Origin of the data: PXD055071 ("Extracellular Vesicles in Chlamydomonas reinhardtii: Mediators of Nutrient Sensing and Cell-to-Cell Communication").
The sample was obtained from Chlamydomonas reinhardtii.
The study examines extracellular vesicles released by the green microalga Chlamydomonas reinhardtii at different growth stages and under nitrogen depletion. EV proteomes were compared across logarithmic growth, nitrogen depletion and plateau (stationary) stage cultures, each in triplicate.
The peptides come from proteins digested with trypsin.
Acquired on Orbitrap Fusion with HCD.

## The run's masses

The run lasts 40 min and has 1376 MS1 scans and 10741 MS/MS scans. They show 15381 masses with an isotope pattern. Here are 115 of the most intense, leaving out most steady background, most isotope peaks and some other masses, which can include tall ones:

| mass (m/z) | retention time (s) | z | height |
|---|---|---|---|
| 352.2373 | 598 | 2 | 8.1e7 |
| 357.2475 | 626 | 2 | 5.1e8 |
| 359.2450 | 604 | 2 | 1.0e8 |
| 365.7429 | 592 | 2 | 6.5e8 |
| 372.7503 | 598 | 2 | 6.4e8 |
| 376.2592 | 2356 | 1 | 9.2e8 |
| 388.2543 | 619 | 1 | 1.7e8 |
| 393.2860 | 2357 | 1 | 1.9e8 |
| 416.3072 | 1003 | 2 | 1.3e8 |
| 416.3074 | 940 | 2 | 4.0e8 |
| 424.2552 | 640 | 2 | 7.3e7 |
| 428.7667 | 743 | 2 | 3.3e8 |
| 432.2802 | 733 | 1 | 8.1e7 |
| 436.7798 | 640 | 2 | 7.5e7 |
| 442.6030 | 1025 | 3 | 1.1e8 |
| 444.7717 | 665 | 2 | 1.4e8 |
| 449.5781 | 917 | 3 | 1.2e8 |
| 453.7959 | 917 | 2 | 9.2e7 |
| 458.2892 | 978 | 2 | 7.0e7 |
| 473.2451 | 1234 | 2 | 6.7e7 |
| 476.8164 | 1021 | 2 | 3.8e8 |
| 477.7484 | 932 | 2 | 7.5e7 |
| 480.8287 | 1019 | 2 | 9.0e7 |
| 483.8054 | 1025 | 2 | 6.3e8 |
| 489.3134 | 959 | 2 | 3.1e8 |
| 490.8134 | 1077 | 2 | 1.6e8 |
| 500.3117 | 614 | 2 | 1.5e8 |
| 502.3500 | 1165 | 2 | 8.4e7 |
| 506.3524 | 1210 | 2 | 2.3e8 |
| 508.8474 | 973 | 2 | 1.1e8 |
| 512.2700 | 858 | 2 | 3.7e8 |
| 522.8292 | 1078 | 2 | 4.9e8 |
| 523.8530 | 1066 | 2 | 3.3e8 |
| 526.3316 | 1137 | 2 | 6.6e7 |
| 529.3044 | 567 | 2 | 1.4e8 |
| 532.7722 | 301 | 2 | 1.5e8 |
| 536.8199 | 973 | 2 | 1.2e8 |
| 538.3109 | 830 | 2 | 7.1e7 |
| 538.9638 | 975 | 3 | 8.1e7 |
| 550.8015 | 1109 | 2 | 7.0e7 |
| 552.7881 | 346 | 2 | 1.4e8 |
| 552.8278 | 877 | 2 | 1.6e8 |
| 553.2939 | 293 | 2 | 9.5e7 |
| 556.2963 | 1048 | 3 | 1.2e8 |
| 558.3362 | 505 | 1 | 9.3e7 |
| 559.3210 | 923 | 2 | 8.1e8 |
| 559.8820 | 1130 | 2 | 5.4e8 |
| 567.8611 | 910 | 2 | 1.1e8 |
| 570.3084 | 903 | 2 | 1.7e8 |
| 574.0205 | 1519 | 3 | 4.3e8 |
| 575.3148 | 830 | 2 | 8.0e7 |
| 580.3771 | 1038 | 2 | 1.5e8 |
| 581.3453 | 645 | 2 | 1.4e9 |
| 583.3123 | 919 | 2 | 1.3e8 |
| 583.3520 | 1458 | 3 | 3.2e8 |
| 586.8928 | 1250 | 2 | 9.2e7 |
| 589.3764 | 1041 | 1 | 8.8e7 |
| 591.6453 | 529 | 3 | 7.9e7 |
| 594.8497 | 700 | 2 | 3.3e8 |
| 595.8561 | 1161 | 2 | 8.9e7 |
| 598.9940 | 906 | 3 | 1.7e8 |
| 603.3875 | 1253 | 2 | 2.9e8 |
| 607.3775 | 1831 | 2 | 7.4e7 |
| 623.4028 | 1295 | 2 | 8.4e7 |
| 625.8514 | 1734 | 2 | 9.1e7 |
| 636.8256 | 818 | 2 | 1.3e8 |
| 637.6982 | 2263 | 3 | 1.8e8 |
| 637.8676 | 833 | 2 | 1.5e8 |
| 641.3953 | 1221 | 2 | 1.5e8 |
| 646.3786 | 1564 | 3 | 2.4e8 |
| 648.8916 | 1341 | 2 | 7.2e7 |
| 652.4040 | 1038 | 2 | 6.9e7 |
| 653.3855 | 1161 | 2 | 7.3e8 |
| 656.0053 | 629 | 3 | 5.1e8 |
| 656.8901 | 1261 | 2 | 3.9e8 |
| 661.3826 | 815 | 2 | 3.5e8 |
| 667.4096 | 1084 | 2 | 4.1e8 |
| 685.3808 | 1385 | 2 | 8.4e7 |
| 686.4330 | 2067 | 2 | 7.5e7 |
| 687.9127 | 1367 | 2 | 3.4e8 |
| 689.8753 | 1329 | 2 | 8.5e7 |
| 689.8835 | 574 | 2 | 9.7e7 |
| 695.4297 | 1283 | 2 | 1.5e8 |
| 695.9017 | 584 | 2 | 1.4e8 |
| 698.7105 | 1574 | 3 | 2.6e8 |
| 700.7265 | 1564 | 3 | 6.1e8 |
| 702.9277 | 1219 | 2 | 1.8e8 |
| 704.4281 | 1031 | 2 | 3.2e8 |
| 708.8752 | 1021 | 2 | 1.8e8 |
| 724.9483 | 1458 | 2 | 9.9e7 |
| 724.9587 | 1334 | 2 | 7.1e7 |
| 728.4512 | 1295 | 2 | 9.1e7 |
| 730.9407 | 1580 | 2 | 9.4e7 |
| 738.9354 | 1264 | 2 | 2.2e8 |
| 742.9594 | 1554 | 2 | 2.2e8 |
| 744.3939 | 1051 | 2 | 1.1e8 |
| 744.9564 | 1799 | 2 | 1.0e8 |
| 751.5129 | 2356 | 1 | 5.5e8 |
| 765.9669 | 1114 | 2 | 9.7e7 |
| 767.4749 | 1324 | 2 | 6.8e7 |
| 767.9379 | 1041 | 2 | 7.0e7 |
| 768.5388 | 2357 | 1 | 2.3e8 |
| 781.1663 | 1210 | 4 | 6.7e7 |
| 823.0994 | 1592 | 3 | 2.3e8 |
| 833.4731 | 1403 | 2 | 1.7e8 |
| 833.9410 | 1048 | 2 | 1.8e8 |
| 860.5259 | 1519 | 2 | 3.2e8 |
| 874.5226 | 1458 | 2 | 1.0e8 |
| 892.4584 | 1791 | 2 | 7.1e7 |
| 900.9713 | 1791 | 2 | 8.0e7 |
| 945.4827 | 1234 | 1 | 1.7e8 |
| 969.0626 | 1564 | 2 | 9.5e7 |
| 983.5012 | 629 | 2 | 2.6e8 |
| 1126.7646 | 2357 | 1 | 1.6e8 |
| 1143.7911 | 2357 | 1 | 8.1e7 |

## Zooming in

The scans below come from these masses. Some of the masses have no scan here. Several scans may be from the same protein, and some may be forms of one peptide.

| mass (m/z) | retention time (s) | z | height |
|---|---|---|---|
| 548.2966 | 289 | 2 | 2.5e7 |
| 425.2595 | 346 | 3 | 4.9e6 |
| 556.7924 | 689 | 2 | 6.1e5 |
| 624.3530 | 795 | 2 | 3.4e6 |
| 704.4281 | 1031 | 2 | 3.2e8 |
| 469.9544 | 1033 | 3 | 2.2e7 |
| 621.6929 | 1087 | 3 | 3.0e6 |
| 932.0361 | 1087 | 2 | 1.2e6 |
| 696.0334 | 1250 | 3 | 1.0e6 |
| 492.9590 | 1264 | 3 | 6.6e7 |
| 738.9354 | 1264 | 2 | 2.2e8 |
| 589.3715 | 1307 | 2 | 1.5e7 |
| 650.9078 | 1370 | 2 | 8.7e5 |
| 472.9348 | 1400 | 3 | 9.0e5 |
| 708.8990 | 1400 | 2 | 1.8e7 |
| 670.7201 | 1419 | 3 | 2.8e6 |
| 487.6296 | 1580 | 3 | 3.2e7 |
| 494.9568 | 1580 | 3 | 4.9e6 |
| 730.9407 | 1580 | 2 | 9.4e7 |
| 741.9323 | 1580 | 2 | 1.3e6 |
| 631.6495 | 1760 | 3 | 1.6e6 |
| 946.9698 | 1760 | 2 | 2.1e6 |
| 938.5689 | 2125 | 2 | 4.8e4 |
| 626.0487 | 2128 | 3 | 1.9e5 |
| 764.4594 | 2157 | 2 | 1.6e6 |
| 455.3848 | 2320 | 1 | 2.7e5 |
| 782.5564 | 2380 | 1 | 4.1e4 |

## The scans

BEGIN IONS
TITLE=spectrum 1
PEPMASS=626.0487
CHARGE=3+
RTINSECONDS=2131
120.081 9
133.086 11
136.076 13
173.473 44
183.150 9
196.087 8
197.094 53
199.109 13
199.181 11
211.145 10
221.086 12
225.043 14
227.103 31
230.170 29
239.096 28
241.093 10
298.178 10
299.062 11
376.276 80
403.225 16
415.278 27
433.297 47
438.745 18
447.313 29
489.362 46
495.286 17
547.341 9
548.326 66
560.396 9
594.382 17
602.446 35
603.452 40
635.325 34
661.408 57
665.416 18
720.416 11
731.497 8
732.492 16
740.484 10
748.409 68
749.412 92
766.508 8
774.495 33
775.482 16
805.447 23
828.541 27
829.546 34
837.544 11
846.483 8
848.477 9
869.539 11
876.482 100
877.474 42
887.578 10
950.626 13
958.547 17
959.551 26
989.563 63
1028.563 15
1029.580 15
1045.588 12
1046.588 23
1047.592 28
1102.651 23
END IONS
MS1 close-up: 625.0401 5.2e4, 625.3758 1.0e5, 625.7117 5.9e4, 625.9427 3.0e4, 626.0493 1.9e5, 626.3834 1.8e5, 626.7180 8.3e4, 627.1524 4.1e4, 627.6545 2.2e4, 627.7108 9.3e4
Leading candidate: [+229.1629]-AFVSGGGALLLLDGK[+229.1629] (almost certain)
Peak assignments:
imm(F)	120.081
cleaved tag	230.170
y1	376.276
y2	433.297
b3	547.341
y3	548.326
y4	661.408
b6	748.409
y5	774.495
b7	805.447
b8	876.482
y6	887.578
b9	989.563
b10	1102.651
Apparently also in the isolation window: [+229.1629]-FEELPLSPELLK[+229.1629]/3 at m/z 625.04, with y2 489.362, y3 602.446, b3 635.325, y5 828.541, b6 958.547

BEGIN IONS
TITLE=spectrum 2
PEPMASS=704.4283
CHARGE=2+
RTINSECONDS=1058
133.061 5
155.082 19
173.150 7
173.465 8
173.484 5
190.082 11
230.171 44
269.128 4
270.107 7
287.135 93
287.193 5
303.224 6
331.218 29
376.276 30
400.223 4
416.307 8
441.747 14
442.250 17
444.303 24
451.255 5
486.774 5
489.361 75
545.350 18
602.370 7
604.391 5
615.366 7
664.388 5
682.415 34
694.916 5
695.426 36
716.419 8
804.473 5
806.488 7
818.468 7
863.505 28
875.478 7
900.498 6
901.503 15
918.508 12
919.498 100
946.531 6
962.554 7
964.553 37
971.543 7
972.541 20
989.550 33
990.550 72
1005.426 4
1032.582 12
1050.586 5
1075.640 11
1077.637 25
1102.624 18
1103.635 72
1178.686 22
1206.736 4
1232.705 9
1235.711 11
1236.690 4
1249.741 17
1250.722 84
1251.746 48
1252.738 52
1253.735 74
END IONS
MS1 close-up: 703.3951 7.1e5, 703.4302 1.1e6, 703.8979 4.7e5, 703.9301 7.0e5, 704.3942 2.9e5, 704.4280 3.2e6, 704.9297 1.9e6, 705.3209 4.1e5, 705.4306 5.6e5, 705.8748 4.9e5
Leading candidate: [+229.1629]-TLTGTTDIK[+229.1629] (almost certain)
Peak assignments:
cleaved tag	230.171
a1	303.224
b1	331.218
y1	376.276
a2	416.307
b2	444.303
y2	489.361
b3	545.350
b4	602.370
y3	604.391
precursor-H2O²⁺	695.426
b6	804.473
y5	806.488
y6	863.505
b7	919.498
y7	964.553
b8	1032.582
y8	1077.637

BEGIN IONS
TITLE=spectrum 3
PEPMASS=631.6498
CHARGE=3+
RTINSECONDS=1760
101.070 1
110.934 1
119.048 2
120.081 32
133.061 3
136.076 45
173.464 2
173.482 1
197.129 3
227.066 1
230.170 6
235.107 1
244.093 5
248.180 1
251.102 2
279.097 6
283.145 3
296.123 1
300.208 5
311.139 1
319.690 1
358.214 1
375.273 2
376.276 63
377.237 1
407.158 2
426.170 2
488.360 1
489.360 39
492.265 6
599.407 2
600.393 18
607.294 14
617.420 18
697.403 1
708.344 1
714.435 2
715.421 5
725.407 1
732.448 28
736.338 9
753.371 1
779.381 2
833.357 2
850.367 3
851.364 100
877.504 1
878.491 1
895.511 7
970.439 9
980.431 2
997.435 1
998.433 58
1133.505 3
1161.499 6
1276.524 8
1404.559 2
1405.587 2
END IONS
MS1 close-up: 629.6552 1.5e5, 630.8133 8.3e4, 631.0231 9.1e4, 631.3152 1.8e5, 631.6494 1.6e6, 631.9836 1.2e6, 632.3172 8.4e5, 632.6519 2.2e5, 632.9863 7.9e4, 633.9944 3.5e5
Leading candidate: [+229.1629]-FDDEDFYDQLK[+229.1629] (almost certain)
Peak assignments:
imm(Q)	101.070
imm(F)	120.081
imm(Y)	136.076
cleaved tag	230.170
internal DQ	244.093
internal YD-CO	251.102
internal YD	279.097
internal FY-CO	283.145
internal FY	311.139
y4-NH3²⁺	358.214
y1	376.276
b1	377.237
internal YDQ	407.158
internal DFY	426.170
y2	489.360
b2	492.265
y3-H2O	599.407
y3-NH3	600.393
b3	607.294
y3	617.420
a4	708.344
y4-H2O	714.435
y4-NH3	715.421
y4	732.448
b4	736.338
b5-H2O	833.357
b5	851.364
y5-H2O	877.504
y5-NH3	878.491
y5	895.511
a6	970.439
b6-H2O	980.431
b6	998.433
a7	1133.505
b7	1161.499
b8	1276.524

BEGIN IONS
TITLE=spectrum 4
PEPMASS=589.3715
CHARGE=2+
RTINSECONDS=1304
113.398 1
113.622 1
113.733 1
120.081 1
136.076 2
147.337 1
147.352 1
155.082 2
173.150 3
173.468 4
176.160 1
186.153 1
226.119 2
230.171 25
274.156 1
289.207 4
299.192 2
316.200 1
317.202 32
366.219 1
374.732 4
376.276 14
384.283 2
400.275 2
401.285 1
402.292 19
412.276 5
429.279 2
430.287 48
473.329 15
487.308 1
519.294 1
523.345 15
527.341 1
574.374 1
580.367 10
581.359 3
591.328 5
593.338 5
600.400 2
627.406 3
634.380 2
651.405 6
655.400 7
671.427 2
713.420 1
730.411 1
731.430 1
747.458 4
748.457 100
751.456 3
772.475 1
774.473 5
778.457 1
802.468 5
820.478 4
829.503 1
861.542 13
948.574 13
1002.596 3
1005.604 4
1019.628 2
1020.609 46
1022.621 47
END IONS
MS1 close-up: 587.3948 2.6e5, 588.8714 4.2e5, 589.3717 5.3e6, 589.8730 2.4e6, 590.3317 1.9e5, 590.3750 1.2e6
Leading candidate: [+229.1629]-SLPGAFK[+229.1629] (highly likely)
Peak assignments:
imm(F)	120.081
internal PG	155.082
internal PGA	226.119
cleaved tag	230.171
a1	289.207
b1	317.202
y5-NH3²⁺	366.219
y5²⁺	374.732
y1	376.276
a2	402.292
b2-H2O	412.276
b2	430.287
y2	523.345
b3	527.341
precursor-H2O²⁺	580.367
a5	627.406
y4-NH3	634.380
y4	651.405
b5	655.400
y5-NH3	731.430
y5	748.457
a6	774.473
b6	802.468
y6	861.542

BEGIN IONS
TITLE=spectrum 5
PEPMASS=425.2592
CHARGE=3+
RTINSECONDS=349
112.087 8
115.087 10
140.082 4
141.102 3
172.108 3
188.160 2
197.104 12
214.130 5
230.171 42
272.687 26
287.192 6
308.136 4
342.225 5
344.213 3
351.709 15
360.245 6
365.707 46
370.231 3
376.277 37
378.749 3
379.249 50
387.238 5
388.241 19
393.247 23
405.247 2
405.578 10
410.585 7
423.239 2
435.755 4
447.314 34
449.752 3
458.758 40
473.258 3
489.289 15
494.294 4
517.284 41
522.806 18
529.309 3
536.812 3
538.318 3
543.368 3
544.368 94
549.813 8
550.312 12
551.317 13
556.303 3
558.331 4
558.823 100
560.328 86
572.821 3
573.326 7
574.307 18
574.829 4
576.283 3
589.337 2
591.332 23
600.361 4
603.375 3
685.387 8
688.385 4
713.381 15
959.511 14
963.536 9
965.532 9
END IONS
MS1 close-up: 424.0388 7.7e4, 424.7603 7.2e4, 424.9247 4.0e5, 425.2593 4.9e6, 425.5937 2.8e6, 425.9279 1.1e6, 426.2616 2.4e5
Leading candidate: [+229.1629]-GTEGRPAK[+229.1629] (almost certain)
Peak assignments:
imm(R-NH3)	112.087
internal GR	214.130
cleaved tag	230.171
y3²⁺	272.687
b1	287.192
y4-NH3²⁺	342.225
a2	360.245
b5²⁺	365.707
b2-H2O	370.231
y1	376.277
y5²⁺	379.249
b2	388.241
y2	447.314
b7²⁺	449.752
a3	489.289
y7²⁺	494.294
b3	517.284
y3	544.368
b4	574.307
b5-NH3	713.381

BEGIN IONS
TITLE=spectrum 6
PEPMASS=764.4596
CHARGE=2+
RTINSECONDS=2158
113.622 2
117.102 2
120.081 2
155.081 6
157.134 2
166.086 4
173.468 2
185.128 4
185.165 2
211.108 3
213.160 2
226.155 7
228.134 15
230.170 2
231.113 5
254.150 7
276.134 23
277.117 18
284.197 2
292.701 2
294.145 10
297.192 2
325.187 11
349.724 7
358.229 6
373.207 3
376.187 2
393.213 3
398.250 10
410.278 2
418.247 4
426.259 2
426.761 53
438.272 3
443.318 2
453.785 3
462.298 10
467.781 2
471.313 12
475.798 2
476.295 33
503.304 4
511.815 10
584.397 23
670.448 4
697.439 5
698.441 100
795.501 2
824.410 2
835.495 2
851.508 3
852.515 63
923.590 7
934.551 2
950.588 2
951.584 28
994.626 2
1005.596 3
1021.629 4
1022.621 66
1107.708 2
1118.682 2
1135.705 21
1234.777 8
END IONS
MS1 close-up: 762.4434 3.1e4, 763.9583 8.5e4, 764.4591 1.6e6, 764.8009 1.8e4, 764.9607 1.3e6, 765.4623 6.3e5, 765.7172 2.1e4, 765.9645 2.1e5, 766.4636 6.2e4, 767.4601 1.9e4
Leading candidate: [+229.1629]-QLLNPGVAIVQF (almost certain)
Peak assignments:
imm(F)	120.081
internal PG	155.081
internal AI-CO	157.134
y1	166.086
internal AI	185.128
internal IV-CO	185.165
internal IV	213.160
internal LN	228.134
cleaved tag	230.170
internal PGV	254.150
y2-H2O	276.134
y2-NH3	277.117
internal VAI	284.197
y2	294.145
internal LNP	325.187
b1	358.229
y3-NH3	376.187
y3	393.213
internal LLNP	438.272
a2	443.318
b2	471.313
b3	584.397
a4	670.448
b4	698.441
b5	795.501
b6-NH3	835.495
b6	852.515
a7	923.590
b7-NH3	934.551
b7	951.584
a8	994.626
b8-NH3	1005.596
b8	1022.621
a9	1107.708
b9-NH3	1118.682
b9	1135.705
b10	1234.777

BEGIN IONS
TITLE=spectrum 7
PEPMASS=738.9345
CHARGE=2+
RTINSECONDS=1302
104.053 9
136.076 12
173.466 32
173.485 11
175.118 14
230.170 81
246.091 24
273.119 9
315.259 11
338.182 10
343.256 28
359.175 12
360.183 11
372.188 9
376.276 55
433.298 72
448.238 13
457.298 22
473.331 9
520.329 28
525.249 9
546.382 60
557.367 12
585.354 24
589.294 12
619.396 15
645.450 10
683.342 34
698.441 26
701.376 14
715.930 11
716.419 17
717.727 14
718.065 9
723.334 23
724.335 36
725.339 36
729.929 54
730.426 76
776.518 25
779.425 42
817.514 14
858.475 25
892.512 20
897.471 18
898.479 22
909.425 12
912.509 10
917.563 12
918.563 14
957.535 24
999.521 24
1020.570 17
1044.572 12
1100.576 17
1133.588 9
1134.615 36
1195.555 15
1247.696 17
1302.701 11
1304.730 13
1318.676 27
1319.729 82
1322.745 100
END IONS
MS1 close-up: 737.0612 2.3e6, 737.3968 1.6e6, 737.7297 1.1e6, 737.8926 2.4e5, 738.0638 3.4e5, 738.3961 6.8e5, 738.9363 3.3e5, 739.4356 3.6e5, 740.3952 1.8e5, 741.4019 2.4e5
Leading candidate: [+229.1629]-LNQLC[+57.0215]VSGK[+229.1629] (almost certain)
Peak assignments:
cleaved tag	230.170
a1	315.259
b1	343.256
y1	376.276
y2	433.298
b2	457.298
y3	520.329
a3	557.367
b3	585.354
y4	619.396
b4	698.441
precursor-H2O²⁺	729.929
precursor-NH3²⁺	730.426
y5	779.425
b5	858.475
y6	892.512
b6	957.535
y7	1020.570
b7	1044.572
y8	1134.615

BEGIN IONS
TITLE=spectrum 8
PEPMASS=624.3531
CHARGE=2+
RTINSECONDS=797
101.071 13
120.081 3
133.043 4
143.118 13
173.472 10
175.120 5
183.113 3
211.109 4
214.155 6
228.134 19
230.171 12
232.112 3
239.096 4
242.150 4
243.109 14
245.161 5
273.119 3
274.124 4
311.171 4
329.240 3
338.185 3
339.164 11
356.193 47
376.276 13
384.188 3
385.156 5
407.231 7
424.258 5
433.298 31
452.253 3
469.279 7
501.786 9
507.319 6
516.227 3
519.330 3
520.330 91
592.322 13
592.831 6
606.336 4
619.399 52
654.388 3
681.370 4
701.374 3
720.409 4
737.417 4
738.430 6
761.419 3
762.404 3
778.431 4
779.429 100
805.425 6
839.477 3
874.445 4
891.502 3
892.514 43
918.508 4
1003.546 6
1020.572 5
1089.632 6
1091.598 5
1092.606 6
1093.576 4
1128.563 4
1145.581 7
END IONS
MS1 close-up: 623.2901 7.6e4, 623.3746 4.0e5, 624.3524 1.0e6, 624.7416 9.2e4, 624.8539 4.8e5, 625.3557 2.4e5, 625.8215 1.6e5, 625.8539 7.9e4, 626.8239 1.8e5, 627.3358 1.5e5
Compared with scan 7, this peptide measures about 229.16 Da lighter. The peaks in common include scan 7's y1, y2, y3, y4, y5, y6 and y7. Moved by the same mass: that scan's b2 to 228.134, b3 to 356.193, b4 to 469.279.
Leading candidate: LNQLC[+57.0215]VSGK[+229.1629] (almost certain)
Peak assignments:
imm(Q)	101.071
imm(C(cam))	133.043
b2-NH3	211.109
internal QL-CO	214.155
b2	228.134
cleaved tag	230.171
internal QL	242.150
internal NQ	243.109
internal LC[+57.0215]	274.124
b3-H2O	338.185
b3-NH3	339.164
b3	356.193
y1	376.276
y2	433.298
b4-NH3	452.253
b4	469.279
y7-H2O²⁺	501.786
internal NQLC[+57.0215]	516.227
y3	520.330
y4	619.399
y5-H2O	761.419
y5-NH3	762.404
y5	779.429
y6	892.514
y7-NH3	1003.546
y7	1020.572

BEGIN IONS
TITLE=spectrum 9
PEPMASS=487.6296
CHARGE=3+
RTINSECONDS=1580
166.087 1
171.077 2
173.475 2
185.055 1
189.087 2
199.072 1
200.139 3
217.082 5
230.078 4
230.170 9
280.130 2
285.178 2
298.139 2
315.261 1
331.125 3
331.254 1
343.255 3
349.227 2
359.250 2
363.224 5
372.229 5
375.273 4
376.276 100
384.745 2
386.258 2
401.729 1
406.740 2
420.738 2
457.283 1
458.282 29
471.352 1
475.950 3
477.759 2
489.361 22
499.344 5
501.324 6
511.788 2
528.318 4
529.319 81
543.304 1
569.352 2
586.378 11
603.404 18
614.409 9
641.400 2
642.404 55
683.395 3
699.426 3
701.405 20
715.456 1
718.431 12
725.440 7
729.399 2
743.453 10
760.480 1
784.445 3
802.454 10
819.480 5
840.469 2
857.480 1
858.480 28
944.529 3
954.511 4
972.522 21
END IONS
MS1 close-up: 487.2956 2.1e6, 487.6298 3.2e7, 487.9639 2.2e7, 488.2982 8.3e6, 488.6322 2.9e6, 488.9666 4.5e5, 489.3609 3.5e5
Leading candidate: [+229.1629]-LDALTDNIK[+229.1629] (almost certain)
Peak assignments:
internal TD-CO	189.087
internal TD-H2O	199.072
internal TD	217.082
internal DN	230.078
cleaved tag	230.170
a1	315.261
internal TDN	331.125
b1	343.255
y1-NH3	359.250
y1	376.276
y5-NH3²⁺	401.729
b2	458.282
y2-H2O	471.352
y2	489.361
a3	501.324
b3	529.319
y3-NH3	586.378
y3	603.404
a4	614.409
b4	642.404
y4-NH3	701.405
a5	715.456
y4	718.431
b5-H2O	725.440
b5	743.453
y5-NH3	802.454
y5	819.480
b6-H2O	840.469
b6	858.480
a7	944.529
b7-H2O	954.511
b7	972.522

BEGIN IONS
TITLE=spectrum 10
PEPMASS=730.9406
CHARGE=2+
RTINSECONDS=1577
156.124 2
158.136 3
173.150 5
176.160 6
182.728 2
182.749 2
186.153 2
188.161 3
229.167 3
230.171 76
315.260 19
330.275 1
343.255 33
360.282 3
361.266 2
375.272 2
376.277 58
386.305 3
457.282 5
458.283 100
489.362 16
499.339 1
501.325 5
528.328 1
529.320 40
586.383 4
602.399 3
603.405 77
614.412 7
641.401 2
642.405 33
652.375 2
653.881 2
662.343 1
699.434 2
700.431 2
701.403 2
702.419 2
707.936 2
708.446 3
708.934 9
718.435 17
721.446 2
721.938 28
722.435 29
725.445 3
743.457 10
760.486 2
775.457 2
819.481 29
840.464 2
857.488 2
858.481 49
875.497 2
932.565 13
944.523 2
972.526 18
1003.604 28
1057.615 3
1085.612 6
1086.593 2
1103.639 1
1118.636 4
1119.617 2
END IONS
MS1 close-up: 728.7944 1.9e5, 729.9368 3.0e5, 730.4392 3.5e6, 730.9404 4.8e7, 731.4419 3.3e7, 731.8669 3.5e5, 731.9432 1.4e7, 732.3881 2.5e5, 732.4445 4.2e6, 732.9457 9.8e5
The same neutral mass as scan 9, at another charge and at about the same time. The peaks in common include scan 9's b5, b6, b7, y1, y2, y3, y4 and y5.
Leading candidate: [+229.1629]-LDALTDNIK[+229.1629] (almost certain)
Peak assignments:
cleaved tag	230.171
a1	315.260
b1	343.255
y1	376.277
b2	458.283
y2	489.362
a3	501.325
b3	529.320
y3-NH3	586.383
y3	603.405
a4	614.412
b4	642.405
y4-NH3	701.403
y4	718.435
precursor-H2O²⁺	721.938
precursor-NH3²⁺	722.435
b5-H2O	725.445
b5	743.457
y5	819.481
b6-H2O	840.464
b6	858.481
y6	932.565
a7	944.523
b7	972.526
y7	1003.604
a8	1057.615
b8	1085.612
y8	1118.636

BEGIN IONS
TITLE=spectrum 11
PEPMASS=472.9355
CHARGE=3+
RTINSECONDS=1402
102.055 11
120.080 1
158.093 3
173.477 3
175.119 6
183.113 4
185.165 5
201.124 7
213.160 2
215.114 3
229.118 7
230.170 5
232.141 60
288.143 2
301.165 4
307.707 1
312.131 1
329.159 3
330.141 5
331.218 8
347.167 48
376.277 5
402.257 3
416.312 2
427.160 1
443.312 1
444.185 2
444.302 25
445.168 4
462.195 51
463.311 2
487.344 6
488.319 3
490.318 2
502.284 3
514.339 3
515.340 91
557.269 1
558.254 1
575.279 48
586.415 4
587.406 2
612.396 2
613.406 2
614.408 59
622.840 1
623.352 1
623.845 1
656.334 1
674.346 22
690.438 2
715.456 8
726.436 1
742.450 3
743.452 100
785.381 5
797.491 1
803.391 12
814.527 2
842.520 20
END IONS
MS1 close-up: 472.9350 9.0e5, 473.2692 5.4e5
Leading candidate: [+229.1629]-TIAVEVLDN[+0.9840]GR (almost certain)
Peak assignments:
imm(E)	102.055
y1-NH3	158.093
y1	175.119
internal VL-CO	185.165
internal VE-CO	201.124
internal VL	213.160
y2-NH3	215.114
internal VE	229.118
cleaved tag	230.170
y2	232.141
y5²⁺	288.143
y3-H2O	329.159
y3-NH3	330.141
b1	331.218
y3	347.167
a2	416.312
y4-H2O	444.185
b2	444.302
y4-NH3	445.168
y4	462.195
a3	487.344
b3	515.340
y5-H2O	557.269
y5-NH3	558.254
y5	575.279
a4	586.415
b4	614.408
y6-H2O	656.334
y6	674.346
a5	715.456
b5	743.452
y7-H2O	785.381
y7	803.391
a6	814.527
b6	842.520

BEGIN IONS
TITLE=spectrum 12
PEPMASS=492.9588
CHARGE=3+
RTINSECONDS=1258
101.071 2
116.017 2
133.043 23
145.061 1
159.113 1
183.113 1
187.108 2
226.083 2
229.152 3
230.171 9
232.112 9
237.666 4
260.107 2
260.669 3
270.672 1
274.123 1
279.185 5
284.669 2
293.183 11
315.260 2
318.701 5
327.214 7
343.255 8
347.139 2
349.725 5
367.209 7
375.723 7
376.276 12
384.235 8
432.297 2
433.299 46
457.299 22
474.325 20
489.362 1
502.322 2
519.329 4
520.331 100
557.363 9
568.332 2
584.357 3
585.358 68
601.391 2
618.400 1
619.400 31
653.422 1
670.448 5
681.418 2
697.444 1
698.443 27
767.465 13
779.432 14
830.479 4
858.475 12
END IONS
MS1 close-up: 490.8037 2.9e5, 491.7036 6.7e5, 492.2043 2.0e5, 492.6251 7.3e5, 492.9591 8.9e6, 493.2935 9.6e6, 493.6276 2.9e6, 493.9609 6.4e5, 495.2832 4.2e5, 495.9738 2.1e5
Same neutral mass as scan 7, at another charge. Recurring here: scan 7's b3, b4, b5, y1, y2, y3, y4 and y5.
Leading candidate: [+229.1629]-LNQLC[+57.0215]VSGK[+229.1629] (almost certain)
Peak assignments:
imm(Q)	101.071
imm(C(cam))	133.043
internal SG	145.061
internal VS-CO	159.113
internal VS	187.108
cleaved tag	230.171
internal C[+57.0215]V-CO	232.112
internal C[+57.0215]V	260.107
y3²⁺	260.669
internal LC[+57.0215]	274.123
a1	315.260
b1	343.255
internal C[+57.0215]VS	347.139
y1	376.276
y2	433.299
b2	457.299
y3-H2O	502.322
y3	520.331
a3	557.363
b3-NH3	568.332
b3	585.358
y4-H2O	601.391
y4	619.400
a4	670.448
b4-NH3	681.418
b4	698.443
y5	779.432
a5	830.479
b5	858.475

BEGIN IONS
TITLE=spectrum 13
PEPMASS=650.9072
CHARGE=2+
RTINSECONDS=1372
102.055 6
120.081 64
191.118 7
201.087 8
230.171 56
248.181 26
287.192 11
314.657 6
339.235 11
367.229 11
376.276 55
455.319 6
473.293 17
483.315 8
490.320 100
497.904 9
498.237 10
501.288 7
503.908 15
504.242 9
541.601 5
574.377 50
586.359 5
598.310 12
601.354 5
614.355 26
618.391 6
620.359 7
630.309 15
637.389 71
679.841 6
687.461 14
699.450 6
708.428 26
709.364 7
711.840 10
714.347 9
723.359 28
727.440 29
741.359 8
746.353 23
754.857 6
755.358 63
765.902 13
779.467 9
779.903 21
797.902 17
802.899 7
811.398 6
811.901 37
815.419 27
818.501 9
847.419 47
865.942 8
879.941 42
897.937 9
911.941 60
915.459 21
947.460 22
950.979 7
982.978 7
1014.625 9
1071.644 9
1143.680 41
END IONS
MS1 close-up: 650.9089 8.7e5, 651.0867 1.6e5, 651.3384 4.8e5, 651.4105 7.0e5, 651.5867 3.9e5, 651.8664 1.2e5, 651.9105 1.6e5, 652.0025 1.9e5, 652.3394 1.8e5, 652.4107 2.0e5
Leading candidate: [+229.1629]-GPVMLPTK[+229.1629] (almost certain)
Peak assignments:
cleaved tag	230.171
b1	287.192
y1	376.276
a3	455.319
b3	483.315
y3	574.377
a4	586.359
b4	614.355
y4	687.461
b5	727.440
y5	818.501
y7	1014.625

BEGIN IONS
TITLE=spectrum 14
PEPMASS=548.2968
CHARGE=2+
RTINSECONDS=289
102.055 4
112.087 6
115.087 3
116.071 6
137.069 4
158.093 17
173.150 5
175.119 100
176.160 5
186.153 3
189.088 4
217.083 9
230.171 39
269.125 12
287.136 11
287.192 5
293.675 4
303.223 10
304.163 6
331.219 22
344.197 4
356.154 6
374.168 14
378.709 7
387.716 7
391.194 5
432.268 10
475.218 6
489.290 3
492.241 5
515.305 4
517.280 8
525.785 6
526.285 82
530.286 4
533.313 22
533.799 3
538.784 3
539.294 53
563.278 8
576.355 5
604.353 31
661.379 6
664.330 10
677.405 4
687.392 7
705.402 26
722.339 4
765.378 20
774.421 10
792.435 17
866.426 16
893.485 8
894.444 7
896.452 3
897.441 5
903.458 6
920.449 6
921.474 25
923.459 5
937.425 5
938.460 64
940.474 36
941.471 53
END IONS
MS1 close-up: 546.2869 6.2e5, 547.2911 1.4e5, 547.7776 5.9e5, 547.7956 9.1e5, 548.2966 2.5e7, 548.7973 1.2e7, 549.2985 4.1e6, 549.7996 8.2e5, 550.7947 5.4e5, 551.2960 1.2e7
Leading candidate: [+229.1629]-TTTATSER (almost certain)
Peak assignments:
imm(E)	102.055
imm(R-NH3)	112.087
y1-NH3	158.093
y1	175.119
internal TS	189.088
internal SE	217.083
cleaved tag	230.171
y2-NH3	287.136
a1	303.223
y2	304.163
b1	331.219
y3-NH3	374.168
y3	391.194
b2	432.268
y4-NH3	475.218
y4	492.241
b3-H2O	515.305
b3	533.313
precursor-H2O²⁺	539.294
y5	563.278
a4	576.355
b4	604.353
y6	664.330
a5	677.405
b5-H2O	687.392
b5	705.402
y7	765.378
b6-H2O	774.421
b6	792.435
a7	893.485
b7-H2O	903.458
b7	921.474

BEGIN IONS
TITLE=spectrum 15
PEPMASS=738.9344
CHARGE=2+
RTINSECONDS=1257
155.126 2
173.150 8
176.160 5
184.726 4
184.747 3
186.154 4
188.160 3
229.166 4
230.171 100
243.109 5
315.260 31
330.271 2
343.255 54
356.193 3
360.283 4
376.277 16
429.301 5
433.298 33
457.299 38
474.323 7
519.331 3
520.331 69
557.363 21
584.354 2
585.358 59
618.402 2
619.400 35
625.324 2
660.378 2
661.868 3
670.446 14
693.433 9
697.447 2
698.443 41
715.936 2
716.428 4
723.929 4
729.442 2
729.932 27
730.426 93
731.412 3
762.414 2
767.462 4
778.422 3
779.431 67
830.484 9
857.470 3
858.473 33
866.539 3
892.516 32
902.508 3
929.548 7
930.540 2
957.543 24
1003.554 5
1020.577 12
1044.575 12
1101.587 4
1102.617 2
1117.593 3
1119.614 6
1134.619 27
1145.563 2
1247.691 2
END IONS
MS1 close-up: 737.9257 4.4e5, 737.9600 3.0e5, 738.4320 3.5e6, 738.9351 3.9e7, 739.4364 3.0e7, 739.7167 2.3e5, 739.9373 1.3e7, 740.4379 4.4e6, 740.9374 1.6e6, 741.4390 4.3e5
The same precursor as scan 7. Recurring here: that scan's y1, y2, y3, y4, y5, y6, y7 and y8.
Leading candidate: [+229.1629]-LNQLC[+57.0215]VSGK[+229.1629] (almost certain)
Peak assignments:
cleaved tag	230.171
internal NQ	243.109
a1	315.260
b1	343.255
internal NQL	356.193
y1	376.277
a2	429.301
y2	433.298
b2	457.299
y3	520.331
a3	557.363
b3	585.358
y4	619.400
a4	670.446
b4	698.443
precursor-H2O²⁺	729.932
precursor-NH3²⁺	730.426
y5	779.431
a5	830.484
b5	858.473
y6	892.516
a6	929.548
b6	957.543
y7-NH3	1003.554
y7	1020.577
b7	1044.575
b8	1101.587
y8-NH3	1117.593
y8	1134.619

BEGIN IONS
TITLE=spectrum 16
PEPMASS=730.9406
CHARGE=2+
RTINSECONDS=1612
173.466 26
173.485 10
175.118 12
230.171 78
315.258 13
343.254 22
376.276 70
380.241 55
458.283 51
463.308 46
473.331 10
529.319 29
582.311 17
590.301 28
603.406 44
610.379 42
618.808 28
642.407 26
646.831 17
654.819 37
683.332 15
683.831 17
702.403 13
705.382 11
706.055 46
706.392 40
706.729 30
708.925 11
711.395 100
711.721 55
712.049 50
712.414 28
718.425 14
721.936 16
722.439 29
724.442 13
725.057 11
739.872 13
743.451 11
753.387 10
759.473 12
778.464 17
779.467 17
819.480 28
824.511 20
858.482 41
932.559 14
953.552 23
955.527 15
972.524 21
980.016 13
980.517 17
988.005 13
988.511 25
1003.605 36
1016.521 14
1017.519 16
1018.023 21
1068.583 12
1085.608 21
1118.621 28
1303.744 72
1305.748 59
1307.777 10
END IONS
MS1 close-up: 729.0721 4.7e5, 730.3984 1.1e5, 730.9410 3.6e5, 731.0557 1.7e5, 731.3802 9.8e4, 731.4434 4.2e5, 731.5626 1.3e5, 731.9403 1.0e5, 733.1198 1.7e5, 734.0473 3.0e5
The same precursor as scan 10. The peaks in common include that scan's b8, y1, y3, y4, y5, y6, y7 and y8.
Leading candidate: [+229.1629]-LDALTDNIK[+229.1629] (almost certain)
Peak assignments:
cleaved tag	230.171
a1	315.258
b1	343.254
y1	376.276
b2	458.283
b3	529.319
y3	603.406
b4	642.407
y4	718.425
precursor-H2O²⁺	721.936
precursor-NH3²⁺	722.439
b5	743.451
y5	819.480
b6	858.482
y6	932.559
b7	972.524
y7	1003.605
b8-NH3	1068.583
b8	1085.608
y8	1118.621

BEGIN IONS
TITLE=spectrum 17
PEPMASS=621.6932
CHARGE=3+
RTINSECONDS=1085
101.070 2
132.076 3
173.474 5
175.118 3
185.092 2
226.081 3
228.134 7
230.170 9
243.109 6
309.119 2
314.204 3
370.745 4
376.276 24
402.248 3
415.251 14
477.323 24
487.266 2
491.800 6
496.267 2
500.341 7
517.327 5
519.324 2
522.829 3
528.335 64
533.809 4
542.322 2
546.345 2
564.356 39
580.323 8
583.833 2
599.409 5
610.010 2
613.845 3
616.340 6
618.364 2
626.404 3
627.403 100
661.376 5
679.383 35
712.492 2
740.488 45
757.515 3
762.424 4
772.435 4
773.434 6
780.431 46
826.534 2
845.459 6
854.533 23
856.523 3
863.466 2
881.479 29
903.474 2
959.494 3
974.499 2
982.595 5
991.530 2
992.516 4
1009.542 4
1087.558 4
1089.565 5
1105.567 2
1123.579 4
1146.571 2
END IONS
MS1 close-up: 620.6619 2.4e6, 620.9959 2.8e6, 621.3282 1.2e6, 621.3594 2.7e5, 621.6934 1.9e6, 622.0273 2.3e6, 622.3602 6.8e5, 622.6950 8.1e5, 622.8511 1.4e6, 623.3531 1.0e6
Leading candidate: [+229.1629]-GGAIVLNQTTDSTK[+229.1629] (almost certain)
Peak assignments:
imm(Q)	101.070
internal LN	228.134
cleaved tag	230.170
internal NQ	243.109
y1	376.276
b3	415.251
y2	477.323
y7-H2O²⁺	496.267
a4	500.341
b4	528.335
y3-H2O	546.345
y3	564.356
a5	599.409
b5	627.403
y4-H2O	661.376
y4	679.383
a6	712.492
b6	740.488
y5-H2O	762.424
y5	780.431
a7	826.534
b7	854.533
y6-H2O	863.466
y6	881.479
b8	982.595
y7-H2O	991.530
y7-NH3	992.516
y7	1009.542
y8-H2O	1105.567
y8	1123.579

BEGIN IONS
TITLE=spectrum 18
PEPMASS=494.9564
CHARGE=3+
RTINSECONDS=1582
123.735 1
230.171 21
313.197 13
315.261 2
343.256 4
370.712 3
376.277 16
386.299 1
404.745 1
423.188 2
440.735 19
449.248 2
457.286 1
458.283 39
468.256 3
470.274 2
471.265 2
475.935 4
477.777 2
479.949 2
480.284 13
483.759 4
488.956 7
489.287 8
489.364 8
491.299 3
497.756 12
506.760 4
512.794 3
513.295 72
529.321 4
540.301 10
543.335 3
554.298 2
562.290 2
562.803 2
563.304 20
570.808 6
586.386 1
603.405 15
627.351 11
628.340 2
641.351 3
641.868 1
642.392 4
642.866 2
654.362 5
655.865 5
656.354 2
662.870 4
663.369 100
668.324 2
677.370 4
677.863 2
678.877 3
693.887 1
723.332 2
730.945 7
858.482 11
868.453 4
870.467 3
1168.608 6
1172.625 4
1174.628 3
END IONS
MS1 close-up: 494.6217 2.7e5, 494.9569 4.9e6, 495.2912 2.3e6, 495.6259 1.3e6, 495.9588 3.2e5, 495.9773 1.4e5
Relative to scan 9, this peptide measures about 21.98 Da heavier. Shared peaks include that scan's b1, b2, b3, y1, y2 and y3.
Leading candidate: [+229.1629]-LDALTDNIK[+229.1629], carrying a sodium ion in place of a proton (+21.982 Da) at an undetermined site (highly likely)
Peak assignments:
cleaved tag	230.171
a1	315.261
b1	343.256
y4²⁺	370.712
y1	376.277
internal ALTD[+21.9819]	423.188
b2	458.283
y6²⁺	477.777
precursor-H2O³⁺	488.956
precursor-NH3³⁺	489.287
y2	489.364
y7²⁺	513.295
b3	529.321
y8-NH3²⁺	562.290
y8²⁺	570.808
y3-NH3	586.386
y3	603.405

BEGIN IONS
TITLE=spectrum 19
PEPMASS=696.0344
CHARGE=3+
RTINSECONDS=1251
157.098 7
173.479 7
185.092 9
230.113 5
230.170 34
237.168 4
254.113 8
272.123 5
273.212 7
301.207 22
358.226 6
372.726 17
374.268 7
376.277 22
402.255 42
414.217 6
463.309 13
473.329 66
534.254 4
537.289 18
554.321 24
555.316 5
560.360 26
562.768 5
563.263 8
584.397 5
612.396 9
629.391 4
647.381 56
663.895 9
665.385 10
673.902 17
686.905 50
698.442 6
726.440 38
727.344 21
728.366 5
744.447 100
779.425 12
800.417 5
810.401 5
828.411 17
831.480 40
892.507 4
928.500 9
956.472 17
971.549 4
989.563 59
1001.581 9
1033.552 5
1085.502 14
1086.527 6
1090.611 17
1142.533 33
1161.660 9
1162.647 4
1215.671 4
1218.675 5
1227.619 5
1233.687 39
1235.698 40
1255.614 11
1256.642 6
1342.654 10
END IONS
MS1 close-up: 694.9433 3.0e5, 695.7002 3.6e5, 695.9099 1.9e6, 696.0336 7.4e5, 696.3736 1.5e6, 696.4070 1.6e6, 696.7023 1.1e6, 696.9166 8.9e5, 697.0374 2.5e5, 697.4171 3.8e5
Leading candidate: [+229.1629]-GSYW[+3.9949]TQEGLSPSSPK[+229.1629] (highly likely)
Peak assignments:
internal SP-CO	157.098
internal SP	185.092
internal TQ	230.113
cleaved tag	230.170
y2²⁺	237.168
internal SPS-H2O	254.113
internal SPS	272.123
y5²⁺	372.726
y1	376.277
y2	473.329
b3	537.289
y3	560.360
y4-H2O	629.391
y5-H2O	726.440
y5	744.447
a5	800.417
b5-H2O	810.401
b5	828.411
y6	831.480
b6	956.472
y8	1001.581
b7	1085.502
b8	1142.533
a9	1227.619
b9	1255.614
b10	1342.654

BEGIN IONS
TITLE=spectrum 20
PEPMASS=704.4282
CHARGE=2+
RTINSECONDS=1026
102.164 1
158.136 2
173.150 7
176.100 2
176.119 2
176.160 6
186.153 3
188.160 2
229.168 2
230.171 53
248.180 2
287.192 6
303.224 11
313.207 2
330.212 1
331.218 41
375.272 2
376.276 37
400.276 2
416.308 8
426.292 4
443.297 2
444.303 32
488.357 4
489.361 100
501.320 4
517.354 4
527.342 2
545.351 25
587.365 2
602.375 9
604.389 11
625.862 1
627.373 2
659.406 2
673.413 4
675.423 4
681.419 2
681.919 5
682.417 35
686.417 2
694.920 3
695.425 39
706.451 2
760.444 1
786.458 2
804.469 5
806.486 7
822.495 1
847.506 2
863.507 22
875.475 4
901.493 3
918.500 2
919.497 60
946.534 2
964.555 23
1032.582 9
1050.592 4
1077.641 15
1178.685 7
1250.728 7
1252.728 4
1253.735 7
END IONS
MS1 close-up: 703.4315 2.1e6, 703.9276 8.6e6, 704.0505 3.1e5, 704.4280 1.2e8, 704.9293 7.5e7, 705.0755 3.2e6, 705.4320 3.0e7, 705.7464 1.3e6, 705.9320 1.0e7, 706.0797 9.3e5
Same precursor as scan 2. Recurring here: that scan's b8, y1, y2, y3, y5, y6, y7 and y8.
Leading candidate: [+229.1629]-TLTGTTDIK[+229.1629] (almost certain)
Peak assignments:
cleaved tag	230.171
a1	303.224
b1	331.218
y1	376.276
a2	416.308
b2-H2O	426.292
b2	444.303
y2	489.361
a3	517.354
b3-H2O	527.342
b3	545.351
y3-NH3	587.365
b4	602.375
y3	604.389
precursor-H2O²⁺	695.425
b6-H2O	786.458
b6	804.469
y5	806.486
y6	863.507
b7-H2O	901.493
b7	919.497
y7	964.555
b8	1032.582
y8	1077.641

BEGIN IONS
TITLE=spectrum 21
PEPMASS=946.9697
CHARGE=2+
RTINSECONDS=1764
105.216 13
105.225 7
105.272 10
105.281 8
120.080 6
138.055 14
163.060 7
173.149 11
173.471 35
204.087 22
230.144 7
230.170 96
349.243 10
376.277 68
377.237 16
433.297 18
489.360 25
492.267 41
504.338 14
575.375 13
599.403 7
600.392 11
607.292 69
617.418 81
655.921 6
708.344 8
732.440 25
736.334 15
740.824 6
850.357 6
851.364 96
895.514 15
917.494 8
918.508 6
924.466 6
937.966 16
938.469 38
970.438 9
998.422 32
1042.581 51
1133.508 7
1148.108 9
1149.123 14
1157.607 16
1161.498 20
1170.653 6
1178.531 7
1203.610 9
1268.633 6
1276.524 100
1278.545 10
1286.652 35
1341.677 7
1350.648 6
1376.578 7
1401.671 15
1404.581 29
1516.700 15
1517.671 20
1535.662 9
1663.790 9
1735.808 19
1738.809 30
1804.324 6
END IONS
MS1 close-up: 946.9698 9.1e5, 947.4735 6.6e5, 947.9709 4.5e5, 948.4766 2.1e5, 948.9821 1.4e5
The same neutral mass as scan 3, in a different charge state and at about the same time. Recurring here: scan 3's b6, b7, b8, y1, y2, y3, y4 and y5.
Leading candidate: [+229.1629]-FDDEDFYDQLK[+229.1629] (almost certain)
Peak assignments:
imm(F)	120.080
cleaved tag	230.170
a1	349.243
y1	376.277
b1	377.237
y2	489.360
b2	492.267
y3-NH3	600.392
b3	607.292
y3	617.418
a4	708.344
y4	732.440
b4	736.334
b5	851.364
y5	895.514
precursor-H2O²⁺	937.966
precursor-NH3²⁺	938.469
a6	970.438
b6	998.422
y6	1042.581
y7	1157.607
b7	1161.498
y8-H2O	1268.633
b8	1276.524
y8	1286.652
a9	1376.578
y9	1401.671
b9	1404.581
y10	1516.700
b10	1517.671

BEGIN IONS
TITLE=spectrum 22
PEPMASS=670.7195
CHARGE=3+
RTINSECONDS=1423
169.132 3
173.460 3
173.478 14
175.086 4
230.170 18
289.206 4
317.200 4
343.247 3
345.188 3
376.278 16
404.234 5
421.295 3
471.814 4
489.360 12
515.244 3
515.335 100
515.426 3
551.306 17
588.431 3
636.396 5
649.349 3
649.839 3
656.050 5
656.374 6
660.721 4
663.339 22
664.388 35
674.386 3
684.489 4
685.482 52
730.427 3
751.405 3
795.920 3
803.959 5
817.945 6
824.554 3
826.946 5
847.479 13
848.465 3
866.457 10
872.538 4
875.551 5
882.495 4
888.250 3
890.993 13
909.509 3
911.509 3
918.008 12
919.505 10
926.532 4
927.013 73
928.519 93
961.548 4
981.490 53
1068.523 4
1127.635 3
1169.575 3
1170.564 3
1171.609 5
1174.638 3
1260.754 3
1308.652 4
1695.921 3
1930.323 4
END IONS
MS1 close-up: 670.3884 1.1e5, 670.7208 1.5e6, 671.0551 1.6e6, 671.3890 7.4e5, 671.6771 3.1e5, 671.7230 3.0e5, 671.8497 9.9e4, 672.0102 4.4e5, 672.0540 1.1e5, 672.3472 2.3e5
Leading candidate: [+229.1629]-SSFLW[+15.9949]DSTRPVLK[+229.1629] (highly likely)
Peak assignments:
cleaved tag	230.170
a1	289.206
b1	317.200
y4²⁺	343.247
internal STR	345.188
y1	376.278
b2	404.234
y5²⁺	421.295
y6²⁺	471.814
y2	489.360
y7²⁺	515.335
b3	551.306
y3	588.431
a4	636.396
b9²⁺	663.339
b4	664.388
y4	685.482
y10²⁺	730.427
y11²⁺	803.959
b12²⁺	817.945
y5-NH3	824.554
y12²⁺	847.479
b5	866.457
b6	981.490
b7	1068.523
b8	1169.575
b9-NH3	1308.652

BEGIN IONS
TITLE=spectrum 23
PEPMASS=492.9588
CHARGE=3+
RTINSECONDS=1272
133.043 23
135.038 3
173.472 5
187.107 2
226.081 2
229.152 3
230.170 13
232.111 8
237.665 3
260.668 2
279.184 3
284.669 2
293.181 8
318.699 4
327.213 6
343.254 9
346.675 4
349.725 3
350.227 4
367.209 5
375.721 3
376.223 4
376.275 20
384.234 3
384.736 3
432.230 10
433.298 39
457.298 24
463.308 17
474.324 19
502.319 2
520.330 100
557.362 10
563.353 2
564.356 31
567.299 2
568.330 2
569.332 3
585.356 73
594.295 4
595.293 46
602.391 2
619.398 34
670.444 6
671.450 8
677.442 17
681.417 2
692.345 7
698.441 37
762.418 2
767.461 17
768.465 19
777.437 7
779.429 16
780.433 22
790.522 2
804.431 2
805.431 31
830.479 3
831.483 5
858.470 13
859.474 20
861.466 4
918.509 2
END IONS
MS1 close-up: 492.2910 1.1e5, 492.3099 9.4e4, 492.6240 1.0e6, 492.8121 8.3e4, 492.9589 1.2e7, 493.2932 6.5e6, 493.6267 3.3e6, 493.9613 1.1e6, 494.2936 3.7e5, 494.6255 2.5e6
The same precursor as scan 12 and at about the same time. Shared peaks include that scan's b4, b5, y1, y2, y3, y3²⁺, y4 and y5.
Leading candidate: [+229.1629]-LNQLC[+57.0215]VSGK[+229.1629] (almost certain)
Peak assignments:
imm(C(cam))	133.043
internal VS	187.107
cleaved tag	230.170
y3²⁺	260.668
b1	343.254
y1	376.275
y2	433.298
b2	457.298
y3-H2O	502.319
y3	520.330
a3	557.362
b3-NH3	568.330
b3	585.356
y4	619.398
a4	670.444
b4-NH3	681.417
b4	698.441
y5	779.429
a5	830.479
b5	858.470

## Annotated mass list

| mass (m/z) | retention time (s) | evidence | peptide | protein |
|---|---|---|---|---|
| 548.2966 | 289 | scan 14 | [+229.1629]-TTTATSER | Pherophorin-C3 protein (Q3HTK4) |
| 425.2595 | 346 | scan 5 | [+229.1629]-GTEGRPAK[+229.1629] | Uncharacterized protein (A0A2K3CPG2) |
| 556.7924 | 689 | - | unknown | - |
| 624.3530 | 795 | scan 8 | LNQLC[+57.0215]VSGK[+229.1629] | Pherophorin-C3 protein (Q3HTK4) |
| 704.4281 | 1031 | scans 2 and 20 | [+229.1629]-TLTGTTDIK[+229.1629] | Pherophorin-C3 protein (Q3HTK4) |
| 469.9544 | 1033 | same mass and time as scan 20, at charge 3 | [+229.1629]-TLTGTTDIK[+229.1629] | Pherophorin-C3 protein (Q3HTK4) |
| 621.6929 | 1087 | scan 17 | [+229.1629]-GGAIVLNQTTDSTK[+229.1629] | Uncharacterized protein (A0A2K3CPG2) |
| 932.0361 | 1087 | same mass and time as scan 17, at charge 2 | [+229.1629]-GGAIVLNQTTDSTK[+229.1629] | Uncharacterized protein (A0A2K3CPG2) |
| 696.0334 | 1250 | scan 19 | [+229.1629]-GSYW[+3.9949]TQEGLSPSSPK[+229.1629] | Hydroxyproline-rich cell wall protein (A0A2K3CSD6) |
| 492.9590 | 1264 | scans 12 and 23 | [+229.1629]-LNQLC[+57.0215]VSGK[+229.1629] | Pherophorin-C3 protein (Q3HTK4) |
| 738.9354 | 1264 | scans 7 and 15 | [+229.1629]-LNQLC[+57.0215]VSGK[+229.1629] | Pherophorin-C3 protein (Q3HTK4) |
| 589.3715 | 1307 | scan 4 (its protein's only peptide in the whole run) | [+229.1629]-SLPGAFK[+229.1629] | pyruvate, phosphate dikinase (A0A2K3CR97) (rests on one peptide) |
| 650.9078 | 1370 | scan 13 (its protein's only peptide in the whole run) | [+229.1629]-GPVMLPTK[+229.1629] | Small ribosomal subunit protein uS10 domain-containing protein (A8IWQ1) (rests on one peptide) |
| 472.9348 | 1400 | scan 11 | [+229.1629]-TIAVEVLDN[+0.9840]GR | Pherophorin-C3 protein (Q3HTK4) |
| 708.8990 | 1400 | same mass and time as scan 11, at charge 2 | [+229.1629]-TIAVEVLDN[+0.9840]GR | Pherophorin-C3 protein (Q3HTK4) |
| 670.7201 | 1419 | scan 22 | [+229.1629]-SSFLW[+15.9949]DSTRPVLK[+229.1629] | Pherophorin-C3 protein (Q3HTK4) |
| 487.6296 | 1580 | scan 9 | [+229.1629]-LDALTDNIK[+229.1629] | Hydroxyproline-rich cell wall protein (A0A2K3CSD6) |
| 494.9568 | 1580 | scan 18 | [+229.1629]-LDALTDNIK[+229.1629], carrying a sodium ion in place of a proton (+21.982 Da) at an undetermined site | Hydroxyproline-rich cell wall protein (A0A2K3CSD6) |
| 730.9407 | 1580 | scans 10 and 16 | [+229.1629]-LDALTDNIK[+229.1629] | Hydroxyproline-rich cell wall protein (A0A2K3CSD6) |
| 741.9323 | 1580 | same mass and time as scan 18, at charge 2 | [+229.1629]-LDALTDNIK[+229.1629] with a sodium ion in place of a proton (+21.982 Da) (unlocalised) | Hydroxyproline-rich cell wall protein (A0A2K3CSD6) |
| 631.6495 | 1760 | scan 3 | [+229.1629]-FDDEDFYDQLK[+229.1629] | Uncharacterized protein (A0A2K3CPG2) |
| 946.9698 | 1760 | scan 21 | [+229.1629]-FDDEDFYDQLK[+229.1629] | Uncharacterized protein (A0A2K3CPG2) |
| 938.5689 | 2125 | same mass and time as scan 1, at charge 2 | [+229.1629]-AFVSGGGALLLLDGK[+229.1629] | Hydroxyproline-rich cell wall protein (A0A2K3CSD6) |
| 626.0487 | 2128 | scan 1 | [+229.1629]-AFVSGGGALLLLDGK[+229.1629] | Hydroxyproline-rich cell wall protein (A0A2K3CSD6) |
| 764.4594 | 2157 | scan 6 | [+229.1629]-QLLNPGVAIVQF | Uncharacterized protein (A0A2K3CPG2) |
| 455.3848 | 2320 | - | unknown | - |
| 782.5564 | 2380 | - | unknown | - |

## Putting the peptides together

- Scans 1, 9, 10, 16, 18 and 19: 3 peptides of Hydroxyproline-rich cell wall protein (CHLRE_16g693601v5, A0A2K3CSD6). These scans cover residues 41-49, 79-93 and 99-113 of its 393 residues.
- Scans 2, 7, 8, 11, 12, 14, 15, 20, 22 and 23: 5 peptides of Pherophorin-C3 protein (CHLRE_06g278162v5, Q3HTK4). These scans cover residues 127-137, 305-312, 361-382 and 411-419 of its 443 residues.
- Scans 3, 5, 6, 17 and 21: 4 peptides of Uncharacterized protein (CHLRE_17g708750v5, A0A2K3CPG2). These scans cover residues 109-116, 121-131, 185-196 and 211-224 of its 314 residues.